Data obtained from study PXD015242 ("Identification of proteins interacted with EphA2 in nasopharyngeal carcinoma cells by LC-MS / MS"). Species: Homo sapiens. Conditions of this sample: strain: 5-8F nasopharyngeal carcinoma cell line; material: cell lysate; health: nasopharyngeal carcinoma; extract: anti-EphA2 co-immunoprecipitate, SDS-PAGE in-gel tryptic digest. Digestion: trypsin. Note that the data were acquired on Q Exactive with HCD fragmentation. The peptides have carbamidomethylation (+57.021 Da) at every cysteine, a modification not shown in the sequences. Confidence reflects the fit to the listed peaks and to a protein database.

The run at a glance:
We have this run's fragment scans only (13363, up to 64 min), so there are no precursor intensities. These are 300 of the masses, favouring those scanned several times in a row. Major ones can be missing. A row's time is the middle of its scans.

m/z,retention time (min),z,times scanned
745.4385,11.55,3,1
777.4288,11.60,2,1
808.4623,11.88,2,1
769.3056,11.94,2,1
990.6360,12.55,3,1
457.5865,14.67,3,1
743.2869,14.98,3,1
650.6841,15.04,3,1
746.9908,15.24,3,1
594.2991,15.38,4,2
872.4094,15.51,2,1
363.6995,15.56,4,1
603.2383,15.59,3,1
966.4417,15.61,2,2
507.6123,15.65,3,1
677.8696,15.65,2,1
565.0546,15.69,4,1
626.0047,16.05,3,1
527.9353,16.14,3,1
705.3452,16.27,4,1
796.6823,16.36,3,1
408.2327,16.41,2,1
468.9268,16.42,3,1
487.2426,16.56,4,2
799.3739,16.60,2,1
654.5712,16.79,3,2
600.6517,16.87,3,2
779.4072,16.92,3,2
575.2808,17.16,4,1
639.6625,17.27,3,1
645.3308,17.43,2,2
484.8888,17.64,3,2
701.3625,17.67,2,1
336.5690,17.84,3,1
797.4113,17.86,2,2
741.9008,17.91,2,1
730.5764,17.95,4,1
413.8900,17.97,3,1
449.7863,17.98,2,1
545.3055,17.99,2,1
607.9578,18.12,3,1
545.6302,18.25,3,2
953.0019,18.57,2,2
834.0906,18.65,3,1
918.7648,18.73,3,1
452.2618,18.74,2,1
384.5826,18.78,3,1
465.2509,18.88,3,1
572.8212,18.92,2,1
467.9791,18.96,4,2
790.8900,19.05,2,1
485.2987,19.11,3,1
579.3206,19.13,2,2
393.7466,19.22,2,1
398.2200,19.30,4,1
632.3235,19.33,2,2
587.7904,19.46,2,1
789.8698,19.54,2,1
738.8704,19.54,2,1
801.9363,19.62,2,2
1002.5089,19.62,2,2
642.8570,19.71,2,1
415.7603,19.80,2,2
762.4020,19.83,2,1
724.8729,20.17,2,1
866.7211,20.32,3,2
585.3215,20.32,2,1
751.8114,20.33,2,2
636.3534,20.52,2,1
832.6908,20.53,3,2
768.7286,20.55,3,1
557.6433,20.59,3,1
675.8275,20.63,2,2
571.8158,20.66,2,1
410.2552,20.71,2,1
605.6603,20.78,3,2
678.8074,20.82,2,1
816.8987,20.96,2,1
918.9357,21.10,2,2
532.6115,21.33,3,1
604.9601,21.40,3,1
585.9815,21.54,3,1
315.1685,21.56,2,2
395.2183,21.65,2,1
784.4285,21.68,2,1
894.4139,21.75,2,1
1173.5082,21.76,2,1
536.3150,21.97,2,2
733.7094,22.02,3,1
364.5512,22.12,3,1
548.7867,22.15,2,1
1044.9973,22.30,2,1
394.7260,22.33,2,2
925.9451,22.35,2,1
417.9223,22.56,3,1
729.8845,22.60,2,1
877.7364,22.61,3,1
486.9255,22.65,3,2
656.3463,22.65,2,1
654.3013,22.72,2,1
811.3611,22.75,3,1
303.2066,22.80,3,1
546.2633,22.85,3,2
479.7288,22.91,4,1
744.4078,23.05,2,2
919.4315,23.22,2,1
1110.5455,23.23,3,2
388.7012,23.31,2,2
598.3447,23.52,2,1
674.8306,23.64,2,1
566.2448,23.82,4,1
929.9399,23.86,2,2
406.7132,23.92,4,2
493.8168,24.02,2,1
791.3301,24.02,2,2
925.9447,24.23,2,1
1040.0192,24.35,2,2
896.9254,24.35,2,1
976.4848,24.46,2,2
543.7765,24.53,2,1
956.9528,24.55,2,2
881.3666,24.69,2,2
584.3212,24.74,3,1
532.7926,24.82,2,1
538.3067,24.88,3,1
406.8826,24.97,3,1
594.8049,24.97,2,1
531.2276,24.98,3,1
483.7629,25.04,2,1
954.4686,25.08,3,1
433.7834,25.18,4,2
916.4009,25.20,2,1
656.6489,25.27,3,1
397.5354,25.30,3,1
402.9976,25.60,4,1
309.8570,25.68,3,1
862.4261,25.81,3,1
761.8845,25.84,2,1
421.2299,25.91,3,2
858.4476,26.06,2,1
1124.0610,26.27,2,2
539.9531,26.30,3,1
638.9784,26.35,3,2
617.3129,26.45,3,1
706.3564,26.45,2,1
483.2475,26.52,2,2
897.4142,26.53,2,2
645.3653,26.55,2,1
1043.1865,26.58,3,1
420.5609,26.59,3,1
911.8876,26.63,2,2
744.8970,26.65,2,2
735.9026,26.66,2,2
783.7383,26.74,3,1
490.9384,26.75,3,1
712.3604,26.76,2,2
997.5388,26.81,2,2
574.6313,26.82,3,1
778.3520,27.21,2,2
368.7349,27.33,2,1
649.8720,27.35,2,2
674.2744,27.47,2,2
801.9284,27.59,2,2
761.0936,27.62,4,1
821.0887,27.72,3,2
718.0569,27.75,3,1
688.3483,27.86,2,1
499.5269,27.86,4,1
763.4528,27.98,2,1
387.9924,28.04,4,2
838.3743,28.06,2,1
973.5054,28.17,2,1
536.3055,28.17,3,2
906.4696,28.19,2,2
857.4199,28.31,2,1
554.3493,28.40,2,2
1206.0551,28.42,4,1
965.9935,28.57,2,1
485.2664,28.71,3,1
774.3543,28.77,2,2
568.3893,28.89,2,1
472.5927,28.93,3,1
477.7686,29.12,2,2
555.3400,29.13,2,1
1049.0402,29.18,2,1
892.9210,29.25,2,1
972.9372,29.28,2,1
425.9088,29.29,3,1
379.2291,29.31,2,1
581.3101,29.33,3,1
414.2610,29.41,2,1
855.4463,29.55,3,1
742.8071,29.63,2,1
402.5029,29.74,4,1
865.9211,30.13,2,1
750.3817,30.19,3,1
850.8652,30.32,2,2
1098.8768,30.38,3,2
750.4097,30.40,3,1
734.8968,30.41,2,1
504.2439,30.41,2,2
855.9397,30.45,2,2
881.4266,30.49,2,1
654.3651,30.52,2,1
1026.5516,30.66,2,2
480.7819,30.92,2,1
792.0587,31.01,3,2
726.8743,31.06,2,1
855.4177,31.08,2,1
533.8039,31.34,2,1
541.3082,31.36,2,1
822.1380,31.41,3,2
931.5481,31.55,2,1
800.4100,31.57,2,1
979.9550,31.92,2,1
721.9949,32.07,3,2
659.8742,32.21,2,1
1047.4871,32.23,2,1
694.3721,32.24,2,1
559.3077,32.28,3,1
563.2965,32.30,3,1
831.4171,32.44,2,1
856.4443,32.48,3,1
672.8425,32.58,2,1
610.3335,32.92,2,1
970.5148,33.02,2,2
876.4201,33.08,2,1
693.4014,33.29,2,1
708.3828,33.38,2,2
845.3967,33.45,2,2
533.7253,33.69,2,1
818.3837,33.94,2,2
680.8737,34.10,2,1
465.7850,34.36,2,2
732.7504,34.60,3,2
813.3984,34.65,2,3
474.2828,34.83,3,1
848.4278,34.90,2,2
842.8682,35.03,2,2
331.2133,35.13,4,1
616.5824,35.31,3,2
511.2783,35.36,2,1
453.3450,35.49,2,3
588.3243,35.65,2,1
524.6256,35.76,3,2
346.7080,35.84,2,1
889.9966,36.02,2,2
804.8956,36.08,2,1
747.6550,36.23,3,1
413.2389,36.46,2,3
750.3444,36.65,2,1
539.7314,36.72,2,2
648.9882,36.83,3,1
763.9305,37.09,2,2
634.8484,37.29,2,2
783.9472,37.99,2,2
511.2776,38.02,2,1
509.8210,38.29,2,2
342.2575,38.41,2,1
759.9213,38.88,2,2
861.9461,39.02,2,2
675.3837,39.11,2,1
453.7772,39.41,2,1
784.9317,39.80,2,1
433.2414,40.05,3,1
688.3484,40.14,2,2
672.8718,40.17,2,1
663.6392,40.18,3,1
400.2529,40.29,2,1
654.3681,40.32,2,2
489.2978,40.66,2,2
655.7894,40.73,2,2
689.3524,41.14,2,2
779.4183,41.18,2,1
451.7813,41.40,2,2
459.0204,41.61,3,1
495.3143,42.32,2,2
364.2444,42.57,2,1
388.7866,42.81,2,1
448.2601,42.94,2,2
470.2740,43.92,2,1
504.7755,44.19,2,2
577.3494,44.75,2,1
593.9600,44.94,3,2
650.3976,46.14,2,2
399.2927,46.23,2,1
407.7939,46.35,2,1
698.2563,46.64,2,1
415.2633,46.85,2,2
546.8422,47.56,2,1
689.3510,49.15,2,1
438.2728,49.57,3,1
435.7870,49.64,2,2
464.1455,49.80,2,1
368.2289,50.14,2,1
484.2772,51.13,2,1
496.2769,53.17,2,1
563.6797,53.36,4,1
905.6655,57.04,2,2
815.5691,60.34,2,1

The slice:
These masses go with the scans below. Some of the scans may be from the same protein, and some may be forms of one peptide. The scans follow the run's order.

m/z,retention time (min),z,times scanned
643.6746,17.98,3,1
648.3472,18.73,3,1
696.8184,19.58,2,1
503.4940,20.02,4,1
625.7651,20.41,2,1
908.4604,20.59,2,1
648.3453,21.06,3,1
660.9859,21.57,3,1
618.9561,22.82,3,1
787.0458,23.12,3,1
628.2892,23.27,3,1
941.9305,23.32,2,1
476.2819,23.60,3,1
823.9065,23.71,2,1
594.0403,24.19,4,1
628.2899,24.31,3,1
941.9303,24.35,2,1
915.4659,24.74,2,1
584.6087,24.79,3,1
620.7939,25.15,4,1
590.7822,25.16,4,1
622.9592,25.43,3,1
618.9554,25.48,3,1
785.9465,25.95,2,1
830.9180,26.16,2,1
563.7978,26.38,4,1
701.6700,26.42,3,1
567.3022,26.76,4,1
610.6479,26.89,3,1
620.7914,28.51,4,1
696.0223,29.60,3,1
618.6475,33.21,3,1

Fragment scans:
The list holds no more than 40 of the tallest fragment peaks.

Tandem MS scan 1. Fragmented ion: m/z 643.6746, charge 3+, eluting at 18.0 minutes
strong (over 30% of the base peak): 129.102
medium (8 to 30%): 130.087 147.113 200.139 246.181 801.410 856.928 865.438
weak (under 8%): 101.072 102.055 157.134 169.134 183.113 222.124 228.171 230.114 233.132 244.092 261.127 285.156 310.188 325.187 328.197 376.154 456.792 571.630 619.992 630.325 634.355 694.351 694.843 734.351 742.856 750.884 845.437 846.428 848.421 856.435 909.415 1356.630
Annotated peaks: y1+ +K (147.113), y2+ +V (246.181), y12++ (694.351), y13++ +L (750.884), y14++ +T (801.410), y15++ +Q (865.438), y16+++ +K (619.992), b2+ +AK (200.139), b3+ +Q (328.197), y1-H2O+ (129.102), y1-NH3+ (130.087), y2-H2O+ (228.171), y15-H2O++ (856.435), y15-NH3++ (856.928), b2-NH3+ (183.113), b3-H2O+ (310.188), int. QT (230.114), int. EN (244.092), imm Q (101.072), imm E (102.055)
Peptide candidates: {"AKQTLENERGELANEVK": 0.90}
Protein: Myosin-9 (MYH9, P35579)

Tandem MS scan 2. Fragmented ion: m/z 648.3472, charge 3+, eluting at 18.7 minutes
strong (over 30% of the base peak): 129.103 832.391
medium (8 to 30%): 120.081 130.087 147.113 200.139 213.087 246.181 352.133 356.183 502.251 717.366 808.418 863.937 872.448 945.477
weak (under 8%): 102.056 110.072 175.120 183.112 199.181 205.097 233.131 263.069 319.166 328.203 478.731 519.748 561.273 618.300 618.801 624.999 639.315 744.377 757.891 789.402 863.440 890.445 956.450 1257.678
Annotated peaks: y1+ +K (147.113), y2+ +V (246.181), y13++ (757.891), y14++ +T (808.418), y15++ +Q (872.448), b2+ +AK (200.139), y1-H2O+ (129.103), y1-NH3+ (130.087), y15-H2O++ (863.440), y15-NH3++ (863.937), b2-NH3+ (183.112), b16-NH3++ (890.445), imm E (102.056)
Peptide candidates: {"AKQTLE[Methyl]NERGELANEVK": 0.10, "AKQTLENE[Methyl]RGELANEVK": 0.10, "AKQTLENERGE[Methyl]LANEVK": 0.10, "AKQTLENERGELANE[Methyl]VK": 0.10}
Protein: Myosin-9 (MYH9, P35579), if the peptide is right

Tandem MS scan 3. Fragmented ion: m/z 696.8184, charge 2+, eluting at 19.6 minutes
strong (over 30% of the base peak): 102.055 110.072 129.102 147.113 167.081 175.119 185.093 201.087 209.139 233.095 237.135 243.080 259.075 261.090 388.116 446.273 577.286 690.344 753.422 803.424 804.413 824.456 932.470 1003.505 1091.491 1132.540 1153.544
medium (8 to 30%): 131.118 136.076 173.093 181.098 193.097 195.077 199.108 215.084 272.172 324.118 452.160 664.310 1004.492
Annotated peaks: y1+ +K (147.113), y3+ +E[Methyl]R (446.273), y5+ +ED (690.344), y6+ +L (803.424), y7+ +E (932.470), y8+ +A (1003.505), y9+ +E (1132.540), b2+ +EM (261.090), y1-H2O+ (129.102), b2-H2O+ (243.080), a1+ (102.055), a2+ (233.095)
Peptide candidates: {"EMEAELEDE[Methyl]RK": 0.70, "EMEAELEDER[Methyl]K": 0.20}
Protein: Myosin-9 (MYH9, P35579)

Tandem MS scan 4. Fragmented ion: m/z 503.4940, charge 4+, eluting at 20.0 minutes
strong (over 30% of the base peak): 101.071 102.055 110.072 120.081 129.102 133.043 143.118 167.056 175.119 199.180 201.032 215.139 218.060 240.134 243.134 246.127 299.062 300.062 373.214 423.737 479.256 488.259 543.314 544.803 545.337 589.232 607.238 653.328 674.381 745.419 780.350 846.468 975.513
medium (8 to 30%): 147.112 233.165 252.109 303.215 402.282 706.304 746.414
Annotated peaks: y1+ +R (175.119), y2+ +K (303.215), y3+ +V (402.282), y4+ +E[Methyl] (545.337), y5+ +E (674.381), y6+ +A (745.419), y6++ (373.214), y7+ +T (846.468), y7++ (423.737), y8+ +E (975.513), y8++ (488.259), y9++ +L (544.803), y11++ +GC (653.328), b5+ (607.238), b6+ +V (706.304), y8-H2O++ (479.256), b5-H2O+ (589.232), int. LE-CO (215.139), int. GC (218.060), int. LE (243.134), imm E (102.055), imm C(cam) (133.043)
Peptide candidates: {"KM[Oxidation]EDSVGCLETAEE[Methyl]VKR": 0.80, "KM[Oxidation]EDSVGCLETAE[Methyl]EVKR": 0.05}
Protein: Myosin-9 (MYH9, P35579)

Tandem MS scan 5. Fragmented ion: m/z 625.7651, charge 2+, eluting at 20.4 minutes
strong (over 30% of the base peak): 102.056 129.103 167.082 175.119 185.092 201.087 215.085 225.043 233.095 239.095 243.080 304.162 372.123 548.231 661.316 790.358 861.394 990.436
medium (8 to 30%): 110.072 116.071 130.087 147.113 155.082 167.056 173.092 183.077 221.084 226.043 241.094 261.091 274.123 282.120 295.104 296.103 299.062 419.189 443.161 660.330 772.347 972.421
Annotated peaks: y1+ +R (175.119), y2+ +E (304.162), y3+ +D (419.189), y4+ +E (548.231), y5+ +L (661.316), y6+ +E (790.358), y7+ +A (861.394), y8+ +E (990.436), b2+ +EM (261.091), y6-H2O+ (772.347), y8-H2O+ (972.421), b2-H2O+ (243.080), b3-H2O+ (372.123), b4-H2O+ (443.161), a1+ (102.056), a2+ (233.095), int. EA-CO (173.092), int. EA-H2O (183.077), int. EA (201.087)
Peptide candidates: {"EMEAELEDER": 0.99}
Protein: Myosin-9 (MYH9, P35579)

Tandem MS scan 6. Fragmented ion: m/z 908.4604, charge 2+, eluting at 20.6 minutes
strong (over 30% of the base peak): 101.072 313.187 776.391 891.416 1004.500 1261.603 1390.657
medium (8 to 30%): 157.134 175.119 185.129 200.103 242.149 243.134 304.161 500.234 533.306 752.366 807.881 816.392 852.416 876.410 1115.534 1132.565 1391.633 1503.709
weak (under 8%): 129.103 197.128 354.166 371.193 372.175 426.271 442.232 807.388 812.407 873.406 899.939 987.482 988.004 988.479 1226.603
Annotated peaks: y1+ +R (175.119), y2+ +E (304.161), y4+ +TK (533.306), y6+ +NE (776.391), y7+ +D (891.416), y8+ +L (1004.500), y9+ +Q (1132.565), y10+ +E (1261.603), y11+ +E (1390.657), y12+ +L (1503.709), y12++ (752.366), y13++ +Q (816.392), b2+ +IA (185.129), b3+ +Q (313.187), b4+ +L (426.271), b7+ +EEQ (812.407), y7-H2O+ (873.406), y8-NH3+ (987.482), y9-NH3+ (1115.534), y13-H2O++ (807.388), y13-NH3++ (807.881), a2+ (157.134), p-NH3++ (899.939), int. AQ (200.103), int. QL (242.149), int. LE (243.134), int. LEE-H2O (354.166), int. QLE (371.193), int. LEE (372.175), int. AQLE (442.232), int. QLEE (500.234), imm Q (101.072), y8-NH3+ iso1 (988.479)
Peptide candidates: {"IAQLEEQLDNETKER": 0.99}
Protein: Myosin-9 (MYH9, P35579)

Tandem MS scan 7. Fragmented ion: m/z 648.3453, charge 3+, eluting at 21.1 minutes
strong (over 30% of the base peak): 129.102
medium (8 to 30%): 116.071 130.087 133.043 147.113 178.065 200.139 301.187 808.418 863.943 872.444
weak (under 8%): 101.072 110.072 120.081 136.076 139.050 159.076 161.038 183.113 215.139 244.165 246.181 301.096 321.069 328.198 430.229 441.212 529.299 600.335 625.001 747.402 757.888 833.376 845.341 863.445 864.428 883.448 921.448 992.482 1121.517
Annotated peaks: y1+ +K (147.113), y2+ +V (246.181), y8++ (430.229), y13++ (757.888), y14++ +T (808.418), y15++ +Q (872.444), b2+ +AK (200.139), b3+ +Q (328.198), y1-H2O+ (129.102), y1-NH3+ (130.087), y15-H2O++ (863.445), b2-NH3+ (183.113), imm Q (101.072), y15-H2O++ iso1 (863.943)
Peptide candidates: {"AKQTLE[Methyl]NERGELANEVK": 0.10, "AKQTLENE[Methyl]RGELANEVK": 0.10, "AKQTLENERGE[Methyl]LANEVK": 0.10, "AKQTLENERGELANE[Methyl]VK": 0.10}
Protein: Myosin-9 (MYH9, P35579), if the peptide is right

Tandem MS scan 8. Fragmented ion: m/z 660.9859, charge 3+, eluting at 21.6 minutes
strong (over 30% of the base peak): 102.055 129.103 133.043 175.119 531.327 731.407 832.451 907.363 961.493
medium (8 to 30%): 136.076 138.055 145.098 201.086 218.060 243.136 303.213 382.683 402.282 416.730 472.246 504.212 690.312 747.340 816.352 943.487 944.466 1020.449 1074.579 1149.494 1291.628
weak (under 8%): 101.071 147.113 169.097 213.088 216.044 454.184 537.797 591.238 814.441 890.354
Annotated peaks: y1+ +R (175.119), y2+ +K (303.213), y3+ +V (402.282), y4+ +E (531.327), y6+ +AE (731.407), y7+ +T (832.451), y7++ (416.730), y8+ +E (961.493), y9+ +L (1074.579), y9++ (537.797), y11+ +GC (1291.628), b4+ (504.212), b5+ +S (591.238), b6+ +V (690.312), b7+ +G (747.340), b8+ +C (907.363), b8++ (454.184), b9+ +L (1020.449), b10+ +E (1149.494), y7-H2O+ (814.441), y8-H2O+ (943.487), y8-NH3+ (944.466), y8-H2O++ (472.246), int. AE (201.086), int. GC (218.060), int. LE (243.136), imm E (102.055), imm C(cam) (133.043)
Peptide candidates: {"KMEDSVGCLETAEEVKR": 0.99}
Protein: Myosin-9 (MYH9, P35579)

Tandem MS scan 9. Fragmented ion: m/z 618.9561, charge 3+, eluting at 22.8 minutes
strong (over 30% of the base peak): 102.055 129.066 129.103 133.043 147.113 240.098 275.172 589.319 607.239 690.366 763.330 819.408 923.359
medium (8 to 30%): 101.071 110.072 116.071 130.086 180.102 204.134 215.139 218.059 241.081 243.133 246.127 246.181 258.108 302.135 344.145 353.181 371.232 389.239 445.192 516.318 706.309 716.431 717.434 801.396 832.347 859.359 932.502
Annotated peaks: y1+ +K (147.113), y2+ +V (246.181), y3+ +E[Methyl] (389.239), y5+ +AE (589.319), y6+ +T (690.366), y7+ +E (819.408), y8+ +L (932.502), b5+ (607.239), b6+ +V (706.309), b7+ +G (763.330), b8+ +C (923.359), y1-H2O+ (129.103), y1-NH3+ (130.086), y3-H2O+ (371.232), y7-H2O+ (801.396), b8-CH4SO+ (859.359), int. LE-CO (215.139), int. GC (218.059), int. LE (243.133), int. DSV (302.135), int. AEE[Methyl] (344.145), int. TAEE[Methyl] (445.192), imm E (102.055), imm C(cam) (133.043)
Peptide candidates: {"KM[Oxidation]EDSVGCLETAEE[Methyl]VK": 0.85}
Protein: Myosin-9 (MYH9, P35579)

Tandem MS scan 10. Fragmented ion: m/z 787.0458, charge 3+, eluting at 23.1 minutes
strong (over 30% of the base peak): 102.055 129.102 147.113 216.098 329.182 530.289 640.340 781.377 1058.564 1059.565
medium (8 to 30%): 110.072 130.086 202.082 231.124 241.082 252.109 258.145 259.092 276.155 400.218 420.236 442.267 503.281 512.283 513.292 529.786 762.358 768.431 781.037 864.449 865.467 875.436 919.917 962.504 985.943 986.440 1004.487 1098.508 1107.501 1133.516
Annotated peaks: y1+ +K (147.113), y2+ +E (276.155), y4+ +NL (503.281), y5+ +H (640.340), y6+ +K (768.431), y7++ +A (420.236), b2+ +NS (202.082), b6+ (762.358), b7+ +L (875.436), b8+ +E (1004.487), b9+ +E (1133.516), b16++ (985.943), y1-H2O+ (129.102), y1-NH3+ (130.086), y2-H2O+ (258.145), b15-H2O++ (919.917), b18-NH3++ (1098.508), p-H2O+++ (781.037), p-NH3+++ (781.377), imm E (102.055), imm H (110.072), b16++ iso1 (986.440)
Peptide candidates: {"NSFREQLEEEEEAKHNLEK": 0.99}
Protein: Myosin-9 (MYH9, P35579)
Likely also present: SQLLAPPPPSAPPGNK, 2+, precursor 785.94. Ions: b2+ (216.098), b3+ (329.182), b4+ (442.267), y5+ (512.283), y11+ (1058.564)

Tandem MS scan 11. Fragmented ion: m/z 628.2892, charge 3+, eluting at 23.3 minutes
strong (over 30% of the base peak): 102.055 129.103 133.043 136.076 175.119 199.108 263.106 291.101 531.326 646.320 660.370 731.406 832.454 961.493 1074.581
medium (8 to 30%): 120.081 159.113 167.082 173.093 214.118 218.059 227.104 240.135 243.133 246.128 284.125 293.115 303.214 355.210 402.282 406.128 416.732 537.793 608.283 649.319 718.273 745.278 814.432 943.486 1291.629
Against scan 8, this peptide measures about 98.09 Da lighter. The peaks in common include scan 8's y4+, y6+, y7+, y7++, y8+, y9+, y9++ and y11+. Shifted by that mass: scan 8's b4+ to 406.128 (b3+ here).
Annotated peaks: y1+ +R (175.119), y2+ +K (303.214), y3+ +V (402.282), y4+ +E (531.326), y5+ +E (660.370), y6+ +A (731.406), y7+ +T (832.454), y7++ (416.732), y8+ +E (961.493), y9+ +L (1074.581), y9++ (537.793), y11+ +GC (1291.629), y11++ (646.320), b2+ +M[Oxidation]E[Methyl] (291.101), b3+ +D (406.128), y8-H2O+ (943.486), b2-CH4SO+ (227.104), b7-CH4SO+ (745.278), a2+ (263.106), int. TA (173.093), int. GC (218.059), int. LE (243.133), imm E (102.055), imm C(cam) (133.043)
Peptide candidates: {"M[Oxidation]E[Methyl]DSVGCLETAEEVKR": 0.90}
Protein: Myosin-9 (MYH9, P35579)

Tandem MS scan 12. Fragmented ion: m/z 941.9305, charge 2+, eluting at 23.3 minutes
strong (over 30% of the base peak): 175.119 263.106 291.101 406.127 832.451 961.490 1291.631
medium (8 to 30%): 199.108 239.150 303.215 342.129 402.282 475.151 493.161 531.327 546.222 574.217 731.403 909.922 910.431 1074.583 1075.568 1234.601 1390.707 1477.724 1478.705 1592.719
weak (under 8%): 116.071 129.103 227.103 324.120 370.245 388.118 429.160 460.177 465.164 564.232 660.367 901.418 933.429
Same neutral mass as scan 11, in a different charge state and at about the same time. The peaks in common include scan 11's y3+, y4+, y5+, y6+, y7+, y8+, y9+ and y11+.
Annotated peaks: y1+ +R (175.119), y2+ +K (303.215), y3+ +V (402.282), y4+ +E (531.327), y5+ +E (660.367), y6+ +A (731.403), y7+ +T (832.451), y8+ +E (961.490), y9+ +L (1074.583), y10+ +C (1234.601), y11+ +G (1291.631), y12+ +V (1390.707), y13+ +S (1477.724), b2+ +M[Oxidation]E[Methyl] (291.101), b3+ +D (406.127), b4+ +S (493.161), b2-CH4SO+ (227.103), b3-CH4SO+ (342.129), b3-H2O+ (388.118), b4-CH4SO+ (429.160), b4-H2O+ (475.151), b5-H2O+ (574.217), a2+ (263.106), a4+ (465.164), p-NH3++ (933.429)
Peptide candidates: {"M[Oxidation]E[Methyl]DSVGCLETAEEVKR": 0.90}
Protein: Myosin-9 (MYH9, P35579)

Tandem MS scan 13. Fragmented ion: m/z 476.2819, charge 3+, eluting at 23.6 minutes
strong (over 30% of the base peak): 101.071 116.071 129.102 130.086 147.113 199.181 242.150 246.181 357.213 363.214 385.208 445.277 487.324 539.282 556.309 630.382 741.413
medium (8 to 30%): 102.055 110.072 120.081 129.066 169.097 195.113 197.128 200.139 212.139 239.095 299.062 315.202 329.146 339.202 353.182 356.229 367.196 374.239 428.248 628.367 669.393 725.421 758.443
Annotated peaks: y1+ +K (147.113), y2+ +V (246.181), y3+ +Q (374.239), y4+ +L (487.324), y5+ +E[Methyl] (630.382), y6+ +Q (758.443), b3+ +KVE (357.213), b4+ +A (428.248), b5+ +Q (556.309), b6+ +L (669.393), y1-H2O+ (129.102), y1-NH3+ (130.086), y3-H2O+ (356.229), y6-NH3+ (741.413), b3-H2O+ (339.202), b5-NH3+ (539.282), int. EAQ (329.146), int. LQE[Methyl]-H2O (367.196), int. LQE[Methyl] (385.208), imm Q (101.071), imm E (102.055)
Peptide candidates: {"KVEAQLQE[Methyl]LQVK": 0.90}
Protein: Myosin-9 (MYH9, P35579)

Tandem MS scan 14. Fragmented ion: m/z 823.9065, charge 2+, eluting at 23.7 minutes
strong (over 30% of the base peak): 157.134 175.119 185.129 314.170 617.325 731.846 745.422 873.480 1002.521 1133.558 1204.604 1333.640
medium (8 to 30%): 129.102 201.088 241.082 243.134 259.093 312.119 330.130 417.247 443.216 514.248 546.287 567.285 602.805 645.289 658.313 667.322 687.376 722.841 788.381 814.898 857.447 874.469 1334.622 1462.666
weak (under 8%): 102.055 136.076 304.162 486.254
Annotated peaks: y1+ +R (175.119), y2+ +E (304.162), y3+ +L (417.247), y4+ +E (546.287), y5+ +A (617.325), y6+ +K (745.422), y7+ +Q (873.480), y8+ +E (1002.521), y9+ +M (1133.558), y9++ (567.285), y10+ +A (1204.604), y10++ (602.805), y11+ +E (1333.640), y11++ (667.322), y12+ +E (1462.666), y12++ (731.846), y13++ +L (788.381), b2+ +AL (185.129), b3+ +E (314.170), b4+ +E (443.216), b5+ +A (514.248), b6+ +M (645.289), y11-H2O++ (658.313), y12-H2O++ (722.841), a2+ (157.134), a5+ (486.254), p-H2O++ (814.898), int. EA (201.088), int. EE-H2O (241.082), int. LE (243.134), int. EE (259.093), int. EEA-H2O (312.119), int. EEA (330.130), imm E (102.055)
Peptide candidates: {"ALEEAMEQKAELER": 0.99}
Protein: Myosin-9 (MYH9, P35579)

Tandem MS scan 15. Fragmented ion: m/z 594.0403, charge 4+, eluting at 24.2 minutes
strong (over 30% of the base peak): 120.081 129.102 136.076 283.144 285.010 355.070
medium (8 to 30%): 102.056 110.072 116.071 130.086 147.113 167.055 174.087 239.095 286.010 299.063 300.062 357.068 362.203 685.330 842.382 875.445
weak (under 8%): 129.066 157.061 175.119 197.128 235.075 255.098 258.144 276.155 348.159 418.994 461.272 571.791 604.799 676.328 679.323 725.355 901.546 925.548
Annotated peaks: y1+ +K (147.113), y2+ +E (276.155), y11++ (685.330), b7+ (875.445), y1-H2O+ (129.102), y1-NH3+ (130.086), y2-H2O+ (258.144), y10-H2O++ (604.799), y11-H2O++ (676.328), a2+ (174.087), imm E (102.056), imm H (110.072), imm F (120.081)
Peptide candidates: {"NSFREQLEE[Methyl]EEEAKHNLEK": 0.10, "NSFREQLEEE[Methyl]EEAKHNLEK": 0.10, "NSFREQLEEEE[Methyl]EAKHNLEK": 0.10, "NSFREQLEEEEE[Methyl]AKHNLEK": 0.10}
Protein: Myosin-9 (MYH9, P35579), if the peptide is right

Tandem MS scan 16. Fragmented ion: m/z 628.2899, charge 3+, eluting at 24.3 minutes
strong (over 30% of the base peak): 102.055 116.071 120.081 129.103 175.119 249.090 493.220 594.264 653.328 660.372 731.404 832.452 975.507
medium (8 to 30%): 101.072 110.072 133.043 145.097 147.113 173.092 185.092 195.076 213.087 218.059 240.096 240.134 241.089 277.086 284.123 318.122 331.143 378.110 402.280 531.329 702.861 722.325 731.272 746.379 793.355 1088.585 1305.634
Same neutral mass as scan 12, at another charge. A modification may sit on another residue here, which would move the fragments between the two sites. Recurring here: that scan's y1+, y3+, y4+, y5+, y6+ and y7+.
Annotated peaks: y1+ +R (175.119), y3+ +VK (402.280), y4+ +E (531.329), y5+ +E (660.372), y6+ +A (731.404), y7+ +T (832.452), y8+ +E[Methyl] (975.507), y9+ +L (1088.585), y11+ +GC (1305.634), y11++ (653.328), y12++ +V (702.861), y13++ +S (746.379), b2+ +M[Oxidation]E (277.086), b2-CH4SO+ (213.087), a2+ (249.090), int. TA-CO (145.097), int. TA (173.092), int. GC (218.059), int. GCL (331.143), imm E (102.055), imm C(cam) (133.043)
Peptide candidates: {"M[Oxidation]EDSVGCLE[Methyl]TAEEVKR": 0.90}
Protein: Myosin-9 (MYH9, P35579)

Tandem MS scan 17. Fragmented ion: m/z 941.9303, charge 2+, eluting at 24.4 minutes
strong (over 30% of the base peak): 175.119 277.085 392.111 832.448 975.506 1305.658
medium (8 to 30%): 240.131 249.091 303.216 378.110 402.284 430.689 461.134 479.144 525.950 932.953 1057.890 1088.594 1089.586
Same neutral mass as scan 11, in a different charge state. A modification may sit on another residue here, which would move the fragments between the two sites. Recurring here: scan 11's y1+, y2+, y3+ and y7+.
Annotated peaks: y1+ +R (175.119), y2+ +K (303.216), y3+ +V (402.284), y7+ (832.448), y8+ +E[Methyl] (975.506), y9+ +L (1088.594), y11+ +GC (1305.658), b2+ +M[Oxidation]E (277.085), b3+ +D (392.111), b4+ +S (479.144), b4-H2O+ (461.134), a2+ (249.091)
Peptide candidates: {"M[Oxidation]EDSVGCLE[Methyl]TAEEVKR": 0.85}
Protein: Myosin-9 (MYH9, P35579)

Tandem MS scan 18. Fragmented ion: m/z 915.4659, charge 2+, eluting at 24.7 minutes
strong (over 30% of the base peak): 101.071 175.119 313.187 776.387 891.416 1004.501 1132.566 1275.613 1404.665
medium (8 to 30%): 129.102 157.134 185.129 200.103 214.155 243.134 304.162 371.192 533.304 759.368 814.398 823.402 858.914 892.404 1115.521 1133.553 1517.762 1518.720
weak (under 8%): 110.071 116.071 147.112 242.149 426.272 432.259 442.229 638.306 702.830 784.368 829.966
Compared with scan 6, this peptide measures about 14.01 Da heavier. Shared peaks include that scan's b4+, y1+, y2+, y4+, y6+, y7+, y8+ and y9+. Shifted by that mass, divided by the ion's charge: that scan's y10+ to 1275.613, y11+ to 1404.665, y12++ to 759.368, y13++ to 823.402.
Annotated peaks: y1+ +R (175.119), y2+ +E (304.162), y3+ +K (432.259), y4+ +T (533.304), y6+ +NE (776.387), y7+ +D (891.416), y8+ +L (1004.501), y9+ +Q (1132.566), y10+ +E[Methyl] (1275.613), y10++ (638.306), y11+ +E (1404.665), y11++ (702.830), y12+ +L (1517.762), y12++ (759.368), y13++ +Q (823.402), y14++ +A (858.914), b2+ +IA (185.129), b3+ +Q (313.187), b4+ +L (426.272), y9-NH3+ (1115.521), y13-H2O++ (814.398), a2+ (157.134), int. AQ (200.103), int. QL-CO (214.155), int. QL (242.149), int. LE (243.134), int. QLE (371.192), int. AQLE (442.229), imm Q (101.071)
Peptide candidates: {"IAQLEE[Methyl]QLDNETKER": 0.90}
Protein: Myosin-9 (MYH9, P35579)

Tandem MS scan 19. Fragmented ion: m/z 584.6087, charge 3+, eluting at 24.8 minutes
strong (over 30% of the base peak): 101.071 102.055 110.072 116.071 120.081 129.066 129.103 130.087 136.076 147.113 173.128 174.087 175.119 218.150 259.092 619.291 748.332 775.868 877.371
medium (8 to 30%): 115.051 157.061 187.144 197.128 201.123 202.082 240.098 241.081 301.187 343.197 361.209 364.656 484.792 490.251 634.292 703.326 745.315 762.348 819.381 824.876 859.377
Compared with scan 10, this peptide measures about 607.31 Da lighter. The peaks in common include scan 10's b2+, b6+ and y1+.
Annotated peaks: y1+ +K (147.113), y2+ +A (218.150), y3+ +E[Methyl] (361.209), y4+ +E (490.251), y5+ +E (619.291), y6+ +E (748.332), y7+ +E (877.371), y12++ (775.868), y13++ +S (819.381), b2+ +NS (202.082), b5+ +FRE (634.292), b6+ +Q (762.348), y1-H2O+ (129.103), y1-NH3+ (130.087), y2-NH3+ (201.123), y3-H2O+ (343.197), y7-H2O+ (859.377), b6-NH3+ (745.315), a2+ (174.087), int. EE-H2O (241.081), int. EE (259.092), imm Q (101.071), imm E (102.055), imm F (120.081)
Peptide candidates: {"NSFREQLEEEEE[Methyl]AK": 0.90}
Protein: Myosin-9 (MYH9, P35579)

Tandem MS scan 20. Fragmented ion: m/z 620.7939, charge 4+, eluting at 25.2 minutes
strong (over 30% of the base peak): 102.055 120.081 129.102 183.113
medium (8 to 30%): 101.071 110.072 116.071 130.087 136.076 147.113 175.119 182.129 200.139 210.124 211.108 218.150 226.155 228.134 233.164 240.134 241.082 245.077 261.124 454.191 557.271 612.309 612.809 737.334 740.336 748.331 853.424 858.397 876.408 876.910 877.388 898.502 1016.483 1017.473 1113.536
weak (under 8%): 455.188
Annotated peaks: y1+ +K (147.113), y2+ +A (218.150), y6+ (748.331), y14++ (876.408), b2+ +QV (228.134), y1-H2O+ (129.102), y1-NH3+ (130.087), b2-H2O+ (210.124), b2-NH3+ (211.108), b4-H2O+ (454.191), b12-NH3++ (737.334), b14-NH3++ (858.397), a1+ (101.071), a2+ (200.139), imm E (102.055), imm F (120.081), y14++ iso1 (876.910)
Peptide candidates: {"QVEDEKNSFREQLEE[Methyl]EEEAK": 0.10, "QVEDEKNSFREQLEEEEE[Methyl]AK": 0.10, "QVEDEKNSFREQLEEE[Methyl]EEAK": 0.10, "QVEDEKNSFREQLEEEE[Methyl]EAK": 0.10}
Protein: Myosin-9 (MYH9, P35579), if the peptide is right

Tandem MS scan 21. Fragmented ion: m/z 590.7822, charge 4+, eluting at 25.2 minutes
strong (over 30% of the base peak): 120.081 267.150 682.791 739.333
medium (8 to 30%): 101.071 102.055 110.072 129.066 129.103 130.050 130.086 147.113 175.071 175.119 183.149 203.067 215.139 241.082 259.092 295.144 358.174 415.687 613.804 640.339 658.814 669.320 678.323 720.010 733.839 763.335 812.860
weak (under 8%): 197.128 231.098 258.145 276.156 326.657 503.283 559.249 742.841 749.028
Compared with scan 10, the neutral mass is about 0.98 Da heavier. The peaks in common include scan 10's y1+, y2+, y4+ and y5+. Moved by the same mass: that scan's b2+ to 203.067, b6+ to 763.335.
Annotated peaks: y1+ +K (147.113), y2+ +E (276.156), y4+ +NL (503.283), y5+ +H (640.339), y10++ (613.804), y11++ +E (678.323), y12++ +E (742.841), y17+++ (720.010), y18+++ +S (749.028), b2+ +N[Deamidated]S (203.067), b6+ (763.335), y1-H2O+ (129.103), y1-NH3+ (130.086), y2-H2O+ (258.145), y11-H2O++ (669.320), y12-H2O++ (733.839), b9-NH3++ (559.249), a2+ (175.071), int. EE-CO (231.098), int. EE-H2O (241.082), int. EE (259.092), imm Q (101.071), imm E (102.055), imm H (110.072), imm F (120.081)
Peptide candidates: {"N[Deamidated]SFREQLEEEEEAKHNLEK": 0.90, "NSFREQ[Deamidated]LEEEEEAKHNLEK": 0.05}
Protein: Myosin-9 (MYH9, P35579)

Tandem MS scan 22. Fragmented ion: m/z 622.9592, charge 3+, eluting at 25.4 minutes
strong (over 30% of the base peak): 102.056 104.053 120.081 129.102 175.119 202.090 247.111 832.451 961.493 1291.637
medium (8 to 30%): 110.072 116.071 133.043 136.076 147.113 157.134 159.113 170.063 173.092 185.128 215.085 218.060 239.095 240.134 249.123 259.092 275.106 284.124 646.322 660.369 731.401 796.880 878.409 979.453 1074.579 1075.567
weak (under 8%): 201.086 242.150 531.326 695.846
Compared with scan 11, this peptide measures about 15.99 Da lighter. The peaks in common include scan 11's y4+, y5+, y6+, y7+, y8+, y9+, y11+ and y11++. Moved by the same mass: scan 11's b2+ to 275.106.
Annotated peaks: y1+ +R (175.119), y4+ +EVK (531.326), y5+ +E (660.369), y6+ +A (731.401), y7+ +T (832.451), y8+ +E (961.493), y9+ +L (1074.579), y11+ +GC (1291.637), y11++ (646.322), y12++ +V (695.846), y14++ +DS (796.880), b2+ +ME[Methyl] (275.106), a2+ (247.111), int. TA (173.092), int. AE (201.086), int. GC (218.060), int. E[Methyl]D (259.092), imm E (102.056), imm M (104.053), imm C(cam) (133.043)
Peptide candidates: {"ME[Methyl]DSVGCLETAEEVKR": 0.90}
Protein: Myosin-9 (MYH9, P35579)

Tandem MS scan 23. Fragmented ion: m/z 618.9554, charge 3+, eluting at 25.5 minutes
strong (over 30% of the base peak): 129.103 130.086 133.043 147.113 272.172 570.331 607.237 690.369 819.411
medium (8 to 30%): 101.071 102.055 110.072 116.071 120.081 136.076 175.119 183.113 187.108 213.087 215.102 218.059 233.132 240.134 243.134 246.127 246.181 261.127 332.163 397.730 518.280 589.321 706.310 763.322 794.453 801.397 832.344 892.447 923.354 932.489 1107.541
Annotated peaks: y1+ +K (147.113), y2+ +V (246.181), y4+ +E[Methyl]E (518.280), y5+ +A (589.321), y6+ +T (690.369), y7+ +E (819.411), y8+ +L (932.489), b5+ (607.237), b6+ +V (706.310), b7+ +G (763.322), b8+ +C (923.354), y1-H2O+ (129.103), y1-NH3+ (130.086), y7-H2O+ (801.397), imm E (102.055), imm C(cam) (133.043)
Peptide candidates: {"KM[Oxidation]EDSVGCLETAE[Methyl]EVK": 0.45, "KM[Oxidation]EDSVGCLETAEE[Methyl]VK": 0.45}
Protein: Myosin-9 (MYH9, P35579)

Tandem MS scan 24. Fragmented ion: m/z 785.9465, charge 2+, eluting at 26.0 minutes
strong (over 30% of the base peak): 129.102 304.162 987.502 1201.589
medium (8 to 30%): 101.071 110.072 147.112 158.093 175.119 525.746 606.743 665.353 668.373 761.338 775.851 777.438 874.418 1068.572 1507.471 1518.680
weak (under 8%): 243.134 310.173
Annotated peaks: y1+ +R (175.119), y2+ +E (304.162), y6+ (761.338), y7+ +L (874.418), y8+ +L (987.502), y10+ +DV (1201.589), y11++ +K (665.353), y1-NH3+ (158.093), y9-H2O+ (1068.572), p-NH3++ (777.438), imm Q (101.071)
Peptide candidates: {"KLKDVLLQVDDER": 0.99}
Protein: Myosin-9 (MYH9, P35579)

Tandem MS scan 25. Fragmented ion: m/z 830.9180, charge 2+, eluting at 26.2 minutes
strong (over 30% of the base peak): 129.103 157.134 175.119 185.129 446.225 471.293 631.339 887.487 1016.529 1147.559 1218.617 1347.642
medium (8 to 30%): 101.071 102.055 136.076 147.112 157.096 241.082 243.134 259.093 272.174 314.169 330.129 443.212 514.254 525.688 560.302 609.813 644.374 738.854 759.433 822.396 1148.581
Annotated peaks: y1+ +R (175.119), y4+ +ELE[Methyl] (560.302), y5+ +A (631.339), y6+ +K (759.433), y7+ +Q (887.487), y8+ +E (1016.529), y9+ +M (1147.559), y10+ +A (1218.617), y10++ (609.813), y11+ +E (1347.642), y12++ +E (738.854), b2+ +AL (185.129), b3+ +E (314.169), b4+ +E (443.212), b5+ +A (514.254), a2+ (157.134), p-NH3++ (822.396), int. EE-H2O (241.082), int. LE (243.134), int. EE (259.093), int. EEA (330.129), imm Q (101.071), imm E (102.055)
Peptide candidates: {"ALEEAMEQKAELE[Methyl]R": 0.45, "ALEEAMEQKAE[Methyl]LER": 0.45}
Protein: Myosin-9 (MYH9, P35579)

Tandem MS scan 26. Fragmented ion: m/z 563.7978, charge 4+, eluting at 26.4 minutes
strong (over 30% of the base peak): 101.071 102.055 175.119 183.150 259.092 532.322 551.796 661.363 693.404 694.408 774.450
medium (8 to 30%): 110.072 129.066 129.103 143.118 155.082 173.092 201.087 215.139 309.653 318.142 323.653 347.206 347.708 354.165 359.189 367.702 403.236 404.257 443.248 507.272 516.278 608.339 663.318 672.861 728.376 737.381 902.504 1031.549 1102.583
Annotated peaks: y1+ +R (175.119), y3+ +TK (404.257), y4+ +Q (532.322), y5+ +E (661.363), y6+ +L (774.450), y7+ +Q (902.504), y8+ +E (1031.549), y8++ (516.278), y9+ +A (1102.583), y9++ (551.796), y10++ +L (608.339), y11++ +E (672.861), y12++ +E (737.381), y7-NH3++ (443.248), y8-H2O++ (507.272), y12-H2O++ (728.376), b6-NH3+ (663.318), a1+ (101.071), int. AE-CO (173.092), int. AE (201.087), int. EE (259.092), imm E (102.055), imm H (110.072)
Peptide candidates: {"QKHSQAVEELAEQLEQTKR": 0.99}
Protein: Myosin-9 (MYH9, P35579)

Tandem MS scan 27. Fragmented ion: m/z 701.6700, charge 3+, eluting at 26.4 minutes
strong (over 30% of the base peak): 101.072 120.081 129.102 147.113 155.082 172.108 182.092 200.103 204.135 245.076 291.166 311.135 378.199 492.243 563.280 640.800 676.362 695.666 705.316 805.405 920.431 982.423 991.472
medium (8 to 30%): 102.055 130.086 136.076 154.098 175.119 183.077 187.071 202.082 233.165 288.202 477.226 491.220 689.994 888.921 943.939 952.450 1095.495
Annotated peaks: y1+ +K (147.113), y2+ +G (204.135), y3+ +S (291.166), y4+ +S (378.199), y5+ +N (492.243), y6+ +A (563.280), y7+ +I (676.362), y8+ +E (805.405), y9+ +D (920.431), y10+ +A (991.472), y17++ (952.450), b2+ +QA (200.103), y1-H2O+ (129.102), y1-NH3+ (130.086), y17-NH3++ (943.939), b2-H2O+ (182.092), b2-NH3+ (183.077), b3-NH3+ (311.135), b8-NH3+ (982.423), b8-H2O++ (491.220), b11-H2O++ (640.800), b12-H2O++ (705.316), a1+ (101.072), a2+ (172.108), p-H2O+++ (695.666), int. AD (187.071), int. NS (202.082), int. DE (245.076), imm E (102.055)
Peptide candidates: {"QAQQE[Methyl]RDELADEIANSSGK": 0.35, "QAQQERDE[Methyl]LADEIANSSGK": 0.35, "QAQQERD[Methyl]ELADEIANSSGK": 0.10, "QAQQER[Methyl]DELADEIANSSGK": 0.10}
Protein: Myosin-9 (MYH9, P35579)

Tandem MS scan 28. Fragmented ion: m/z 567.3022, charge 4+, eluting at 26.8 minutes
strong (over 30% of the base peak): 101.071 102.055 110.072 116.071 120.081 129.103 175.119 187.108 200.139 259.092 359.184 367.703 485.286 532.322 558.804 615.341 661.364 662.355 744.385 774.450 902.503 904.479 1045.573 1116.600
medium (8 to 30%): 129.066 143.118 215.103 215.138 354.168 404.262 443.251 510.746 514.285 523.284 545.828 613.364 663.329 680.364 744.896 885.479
Relative to scan 26, the neutral mass is about 14.02 Da heavier. The peaks in common include that scan's y1+, y3+, y4+, y5+, y6+ and y7+. Shifted by that mass, divided by the ion's charge: scan 26's y8+ to 1045.573, y8++ to 523.284, y9+ to 1116.600, y9++ to 558.804, y10++ to 615.341.
Annotated peaks: y1+ +R (175.119), y3+ +TK (404.262), y4+ +Q (532.322), y5+ +E (661.364), y6+ +L (774.450), y7+ +Q (902.503), y8+ +E[Methyl] (1045.573), y8++ (523.284), y9+ +A (1116.600), y9++ (558.804), y10++ +L (615.341), y12++ +EE (744.385), y7-NH3+ (885.479), y7-NH3++ (443.251), y8-H2O++ (514.285), b2-H2O++ (120.081), b6-NH3+ (663.329), b9-NH3++ (510.746), a1+ (101.071), int. AE[Methyl]-CO (187.108), int. AE[Methyl] (215.103), int. EE (259.092), imm E (102.055), imm H (110.072)
Peptide candidates: {"QKHSQAVEELAE[Methyl]QLEQTKR": 0.90}
Protein: Myosin-9 (MYH9, P35579)

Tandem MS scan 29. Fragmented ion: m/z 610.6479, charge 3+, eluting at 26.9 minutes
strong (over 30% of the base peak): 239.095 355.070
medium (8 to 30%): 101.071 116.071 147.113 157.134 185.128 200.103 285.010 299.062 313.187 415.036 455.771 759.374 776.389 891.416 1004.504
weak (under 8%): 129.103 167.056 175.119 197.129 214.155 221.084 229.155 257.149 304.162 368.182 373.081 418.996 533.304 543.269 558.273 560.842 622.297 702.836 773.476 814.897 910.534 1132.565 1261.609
Same neutral mass as scan 18, at another charge, but 2 min later. A modification may sit on another residue here, which would move the fragments between the two sites. Recurring here: that scan's y2+, y4+, y6+, y7+, y8+, y9+, y11++ and y12++.
Annotated peaks: y1+ +R (175.119), y2+ +E (304.162), y4+ +TK (533.304), y6+ +NE (776.389), y7+ +D (891.416), y8+ +L (1004.504), y9+ +Q (1132.565), y10+ +E (1261.609), y11++ +E[Methyl] (702.836), y12++ +L (759.374), b2+ +IA (185.128), b3+ +Q (313.187), y9-NH3++ (558.273), y10-H2O++ (622.297), y13-NH3++ (814.897), a2+ (157.134), imm Q (101.071)
Peptide candidates: {"IAQLE[Methyl]EQLDNETKER": 0.75, "IAQLEE[Methyl]QLDNETKER": 0.15}
Protein: Myosin-9 (MYH9, P35579)

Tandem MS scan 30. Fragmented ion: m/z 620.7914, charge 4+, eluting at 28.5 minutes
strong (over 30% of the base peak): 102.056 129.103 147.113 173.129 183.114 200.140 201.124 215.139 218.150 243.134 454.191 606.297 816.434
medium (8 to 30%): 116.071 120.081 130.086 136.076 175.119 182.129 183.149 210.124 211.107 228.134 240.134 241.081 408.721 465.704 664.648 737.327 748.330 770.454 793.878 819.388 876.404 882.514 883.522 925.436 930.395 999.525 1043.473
Annotated peaks: y1+ +K (147.113), y2+ +A (218.150), y6+ (748.330), y13++ (819.388), y14++ +N (876.404), b2+ +QV (228.134), b8++ (465.704), y1-H2O+ (129.103), y1-NH3+ (130.086), y2-NH3+ (201.124), b2-H2O+ (210.124), b2-NH3+ (211.107), b4-H2O+ (454.191), b12-NH3++ (737.327), b13-NH3++ (793.878), a2+ (200.140), imm E (102.056), imm F (120.081)
Peptide candidates: {"QVEDEKNSFREQLEE[Methyl]EEEAK": 0.10, "QVEDEKNSFREQLEEEE[Methyl]EAK": 0.10, "QVEDEKNSFREQLEEE[Methyl]EEAK": 0.10, "QVEDEKNSFREQLEEEEE[Methyl]AK": 0.10}
Protein: Myosin-9 (MYH9, P35579), if the peptide is right

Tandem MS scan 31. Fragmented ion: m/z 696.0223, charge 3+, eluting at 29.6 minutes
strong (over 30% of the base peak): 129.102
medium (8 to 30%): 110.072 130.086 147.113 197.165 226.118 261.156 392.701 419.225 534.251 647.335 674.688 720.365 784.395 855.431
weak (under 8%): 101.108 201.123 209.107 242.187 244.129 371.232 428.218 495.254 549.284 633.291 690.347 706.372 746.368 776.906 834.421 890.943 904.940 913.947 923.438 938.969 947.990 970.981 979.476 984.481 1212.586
Annotated peaks: y1+ +K (147.113), y2+ +N (261.156), y4+ +SA (419.225), y5+ +D (534.251), y6+ +I (647.335), y7+ +H (784.395), y7++ (392.701), y8+ +A (855.431), y8++ (428.218), y9+ +E (984.481), y10++ +L (549.284), y11+ +D (1212.586), y17++ (979.476), b2+ +KL (242.187), b3+ +E (371.232), b5+ +M[Oxidation]D (633.291), b8++ +LKD (495.254), b12++ (720.365), b13++ +I (776.906), b14++ +D (834.421), y1-H2O+ (129.102), y1-NH3+ (130.086), y2-NH3+ (244.129), b16-NH3++ (904.940), a1+ (101.108), p-CH4SO+++ (674.688), p-NH3+++ (690.347), imm H (110.072)
Peptide candidates: {"KLEM[Oxidation]DLKDLEAHIDSANK": 0.99}
Protein: Myosin-9 (MYH9, P35579)

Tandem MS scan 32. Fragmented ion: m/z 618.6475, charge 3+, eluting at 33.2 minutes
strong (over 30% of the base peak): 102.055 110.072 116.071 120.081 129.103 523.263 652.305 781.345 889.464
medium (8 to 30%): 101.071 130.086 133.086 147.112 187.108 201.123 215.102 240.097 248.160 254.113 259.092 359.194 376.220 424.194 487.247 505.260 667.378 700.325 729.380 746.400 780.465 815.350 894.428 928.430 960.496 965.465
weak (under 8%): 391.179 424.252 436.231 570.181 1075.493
Annotated peaks: y1+ +K (147.112), y2+ +T (248.160), y3+ +Q (376.220), y4+ +E (505.260), y6+ +QL (746.400), y7+ +E[Methyl] (889.464), y8+ +A (960.496), b4+ (424.194), b5+ +V (523.263), b6+ +E (652.305), b7+ +E (781.345), b7++ (391.179), b8+ +L (894.428), b9+ +A (965.465), y1-H2O+ (129.103), y1-NH3+ (130.086), y2-NH3++ (116.071), y3-NH3+ (359.194), y4-H2O+ (487.247), y6-NH3+ (729.380), y7-H2O++ (436.231), int. AE[Methyl]-CO (187.108), int. AE[Methyl] (215.102), int. EE (259.092), imm Q (101.071), imm E (102.055), imm H (110.072)
Peptide candidates: {"HSQAVEELAE[Methyl]QLEQTK": 0.90}
Protein: Myosin-9 (MYH9, P35579)

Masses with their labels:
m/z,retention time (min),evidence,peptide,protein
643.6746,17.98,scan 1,AKQTLENERGELANEVK,MYH9
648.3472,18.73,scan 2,AKQTLE[Methyl]NERGELANEVK (only a guess),"MYH9, if the peptide is right"
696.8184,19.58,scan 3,EMEAELEDE[Methyl]RK (site uncertain),MYH9
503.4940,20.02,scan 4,KM[Oxidation]EDSVGCLETAEE[Methyl]VKR (site uncertain),MYH9
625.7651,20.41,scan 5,EMEAELEDER,MYH9
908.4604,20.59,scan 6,IAQLEEQLDNETKER,MYH9
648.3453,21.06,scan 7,AKQTLE[Methyl]NERGELANEVK (only a guess),"MYH9, if the peptide is right"
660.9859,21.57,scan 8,KMEDSVGCLETAEEVKR,MYH9
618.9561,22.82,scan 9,KM[Oxidation]EDSVGCLETAEE[Methyl]VK,MYH9
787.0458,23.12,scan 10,NSFREQLEEEEEAKHNLEK,MYH9
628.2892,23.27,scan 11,M[Oxidation]E[Methyl]DSVGCLETAEEVKR,MYH9
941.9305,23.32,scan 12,M[Oxidation]E[Methyl]DSVGCLETAEEVKR,MYH9
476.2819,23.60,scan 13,KVEAQLQE[Methyl]LQVK,MYH9
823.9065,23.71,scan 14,ALEEAMEQKAELER,MYH9
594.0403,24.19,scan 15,NSFREQLEE[Methyl]EEEAKHNLEK (only a guess),"MYH9, if the peptide is right"
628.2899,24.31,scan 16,M[Oxidation]EDSVGCLE[Methyl]TAEEVKR,MYH9
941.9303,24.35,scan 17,M[Oxidation]EDSVGCLE[Methyl]TAEEVKR,MYH9
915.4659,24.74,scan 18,IAQLEE[Methyl]QLDNETKER,MYH9
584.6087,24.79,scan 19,NSFREQLEEEEE[Methyl]AK,MYH9
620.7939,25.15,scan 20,QVEDEKNSFREQLEE[Methyl]EEEAK (only a guess),"MYH9, if the peptide is right"
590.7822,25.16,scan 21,N[Deamidated]SFREQLEEEEEAKHNLEK (site uncertain),MYH9
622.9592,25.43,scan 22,ME[Methyl]DSVGCLETAEEVKR,MYH9
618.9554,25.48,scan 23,KM[Oxidation]EDSVGCLETAE[Methyl]EVK (site uncertain),MYH9
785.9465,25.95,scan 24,KLKDVLLQVDDER,MYH9
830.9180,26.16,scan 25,ALEEAMEQKAELE[Methyl]R (site uncertain),MYH9
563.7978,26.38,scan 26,QKHSQAVEELAEQLEQTKR,MYH9
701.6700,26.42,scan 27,QAQQE[Methyl]RDELADEIANSSGK (site uncertain),MYH9
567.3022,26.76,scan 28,QKHSQAVEELAE[Methyl]QLEQTKR,MYH9
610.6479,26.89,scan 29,IAQLE[Methyl]EQLDNETKER (site uncertain),MYH9
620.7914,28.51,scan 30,QVEDEKNSFREQLEE[Methyl]EEEAK (only a guess),"MYH9, if the peptide is right"
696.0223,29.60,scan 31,KLEM[Oxidation]DLKDLEAHIDSANK,MYH9
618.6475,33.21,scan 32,HSQAVEELAE[Methyl]QLEQTK,MYH9

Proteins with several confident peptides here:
- Scans 1, 3, 4, 5, 6, 8, 9, 10, 11, 12, 13, 14, 16, 17, 18, 19, 21, 22, 23, 24, 25, 26, 27, 28, 29, 31 and 32: 16 peptides of Myosin-9 (MYH9, P35579). These scans cover residues 1192-1210, 1218-1234, 1249-1260, 1339-1357, 1372-1388, 1484-1497, 1593-1603, 1614-1631, 1698-1716, 1816-1830 and 1843-1855 of its 1960 residues. Scans 2, 7, 15, 20 and 30 may belong here too.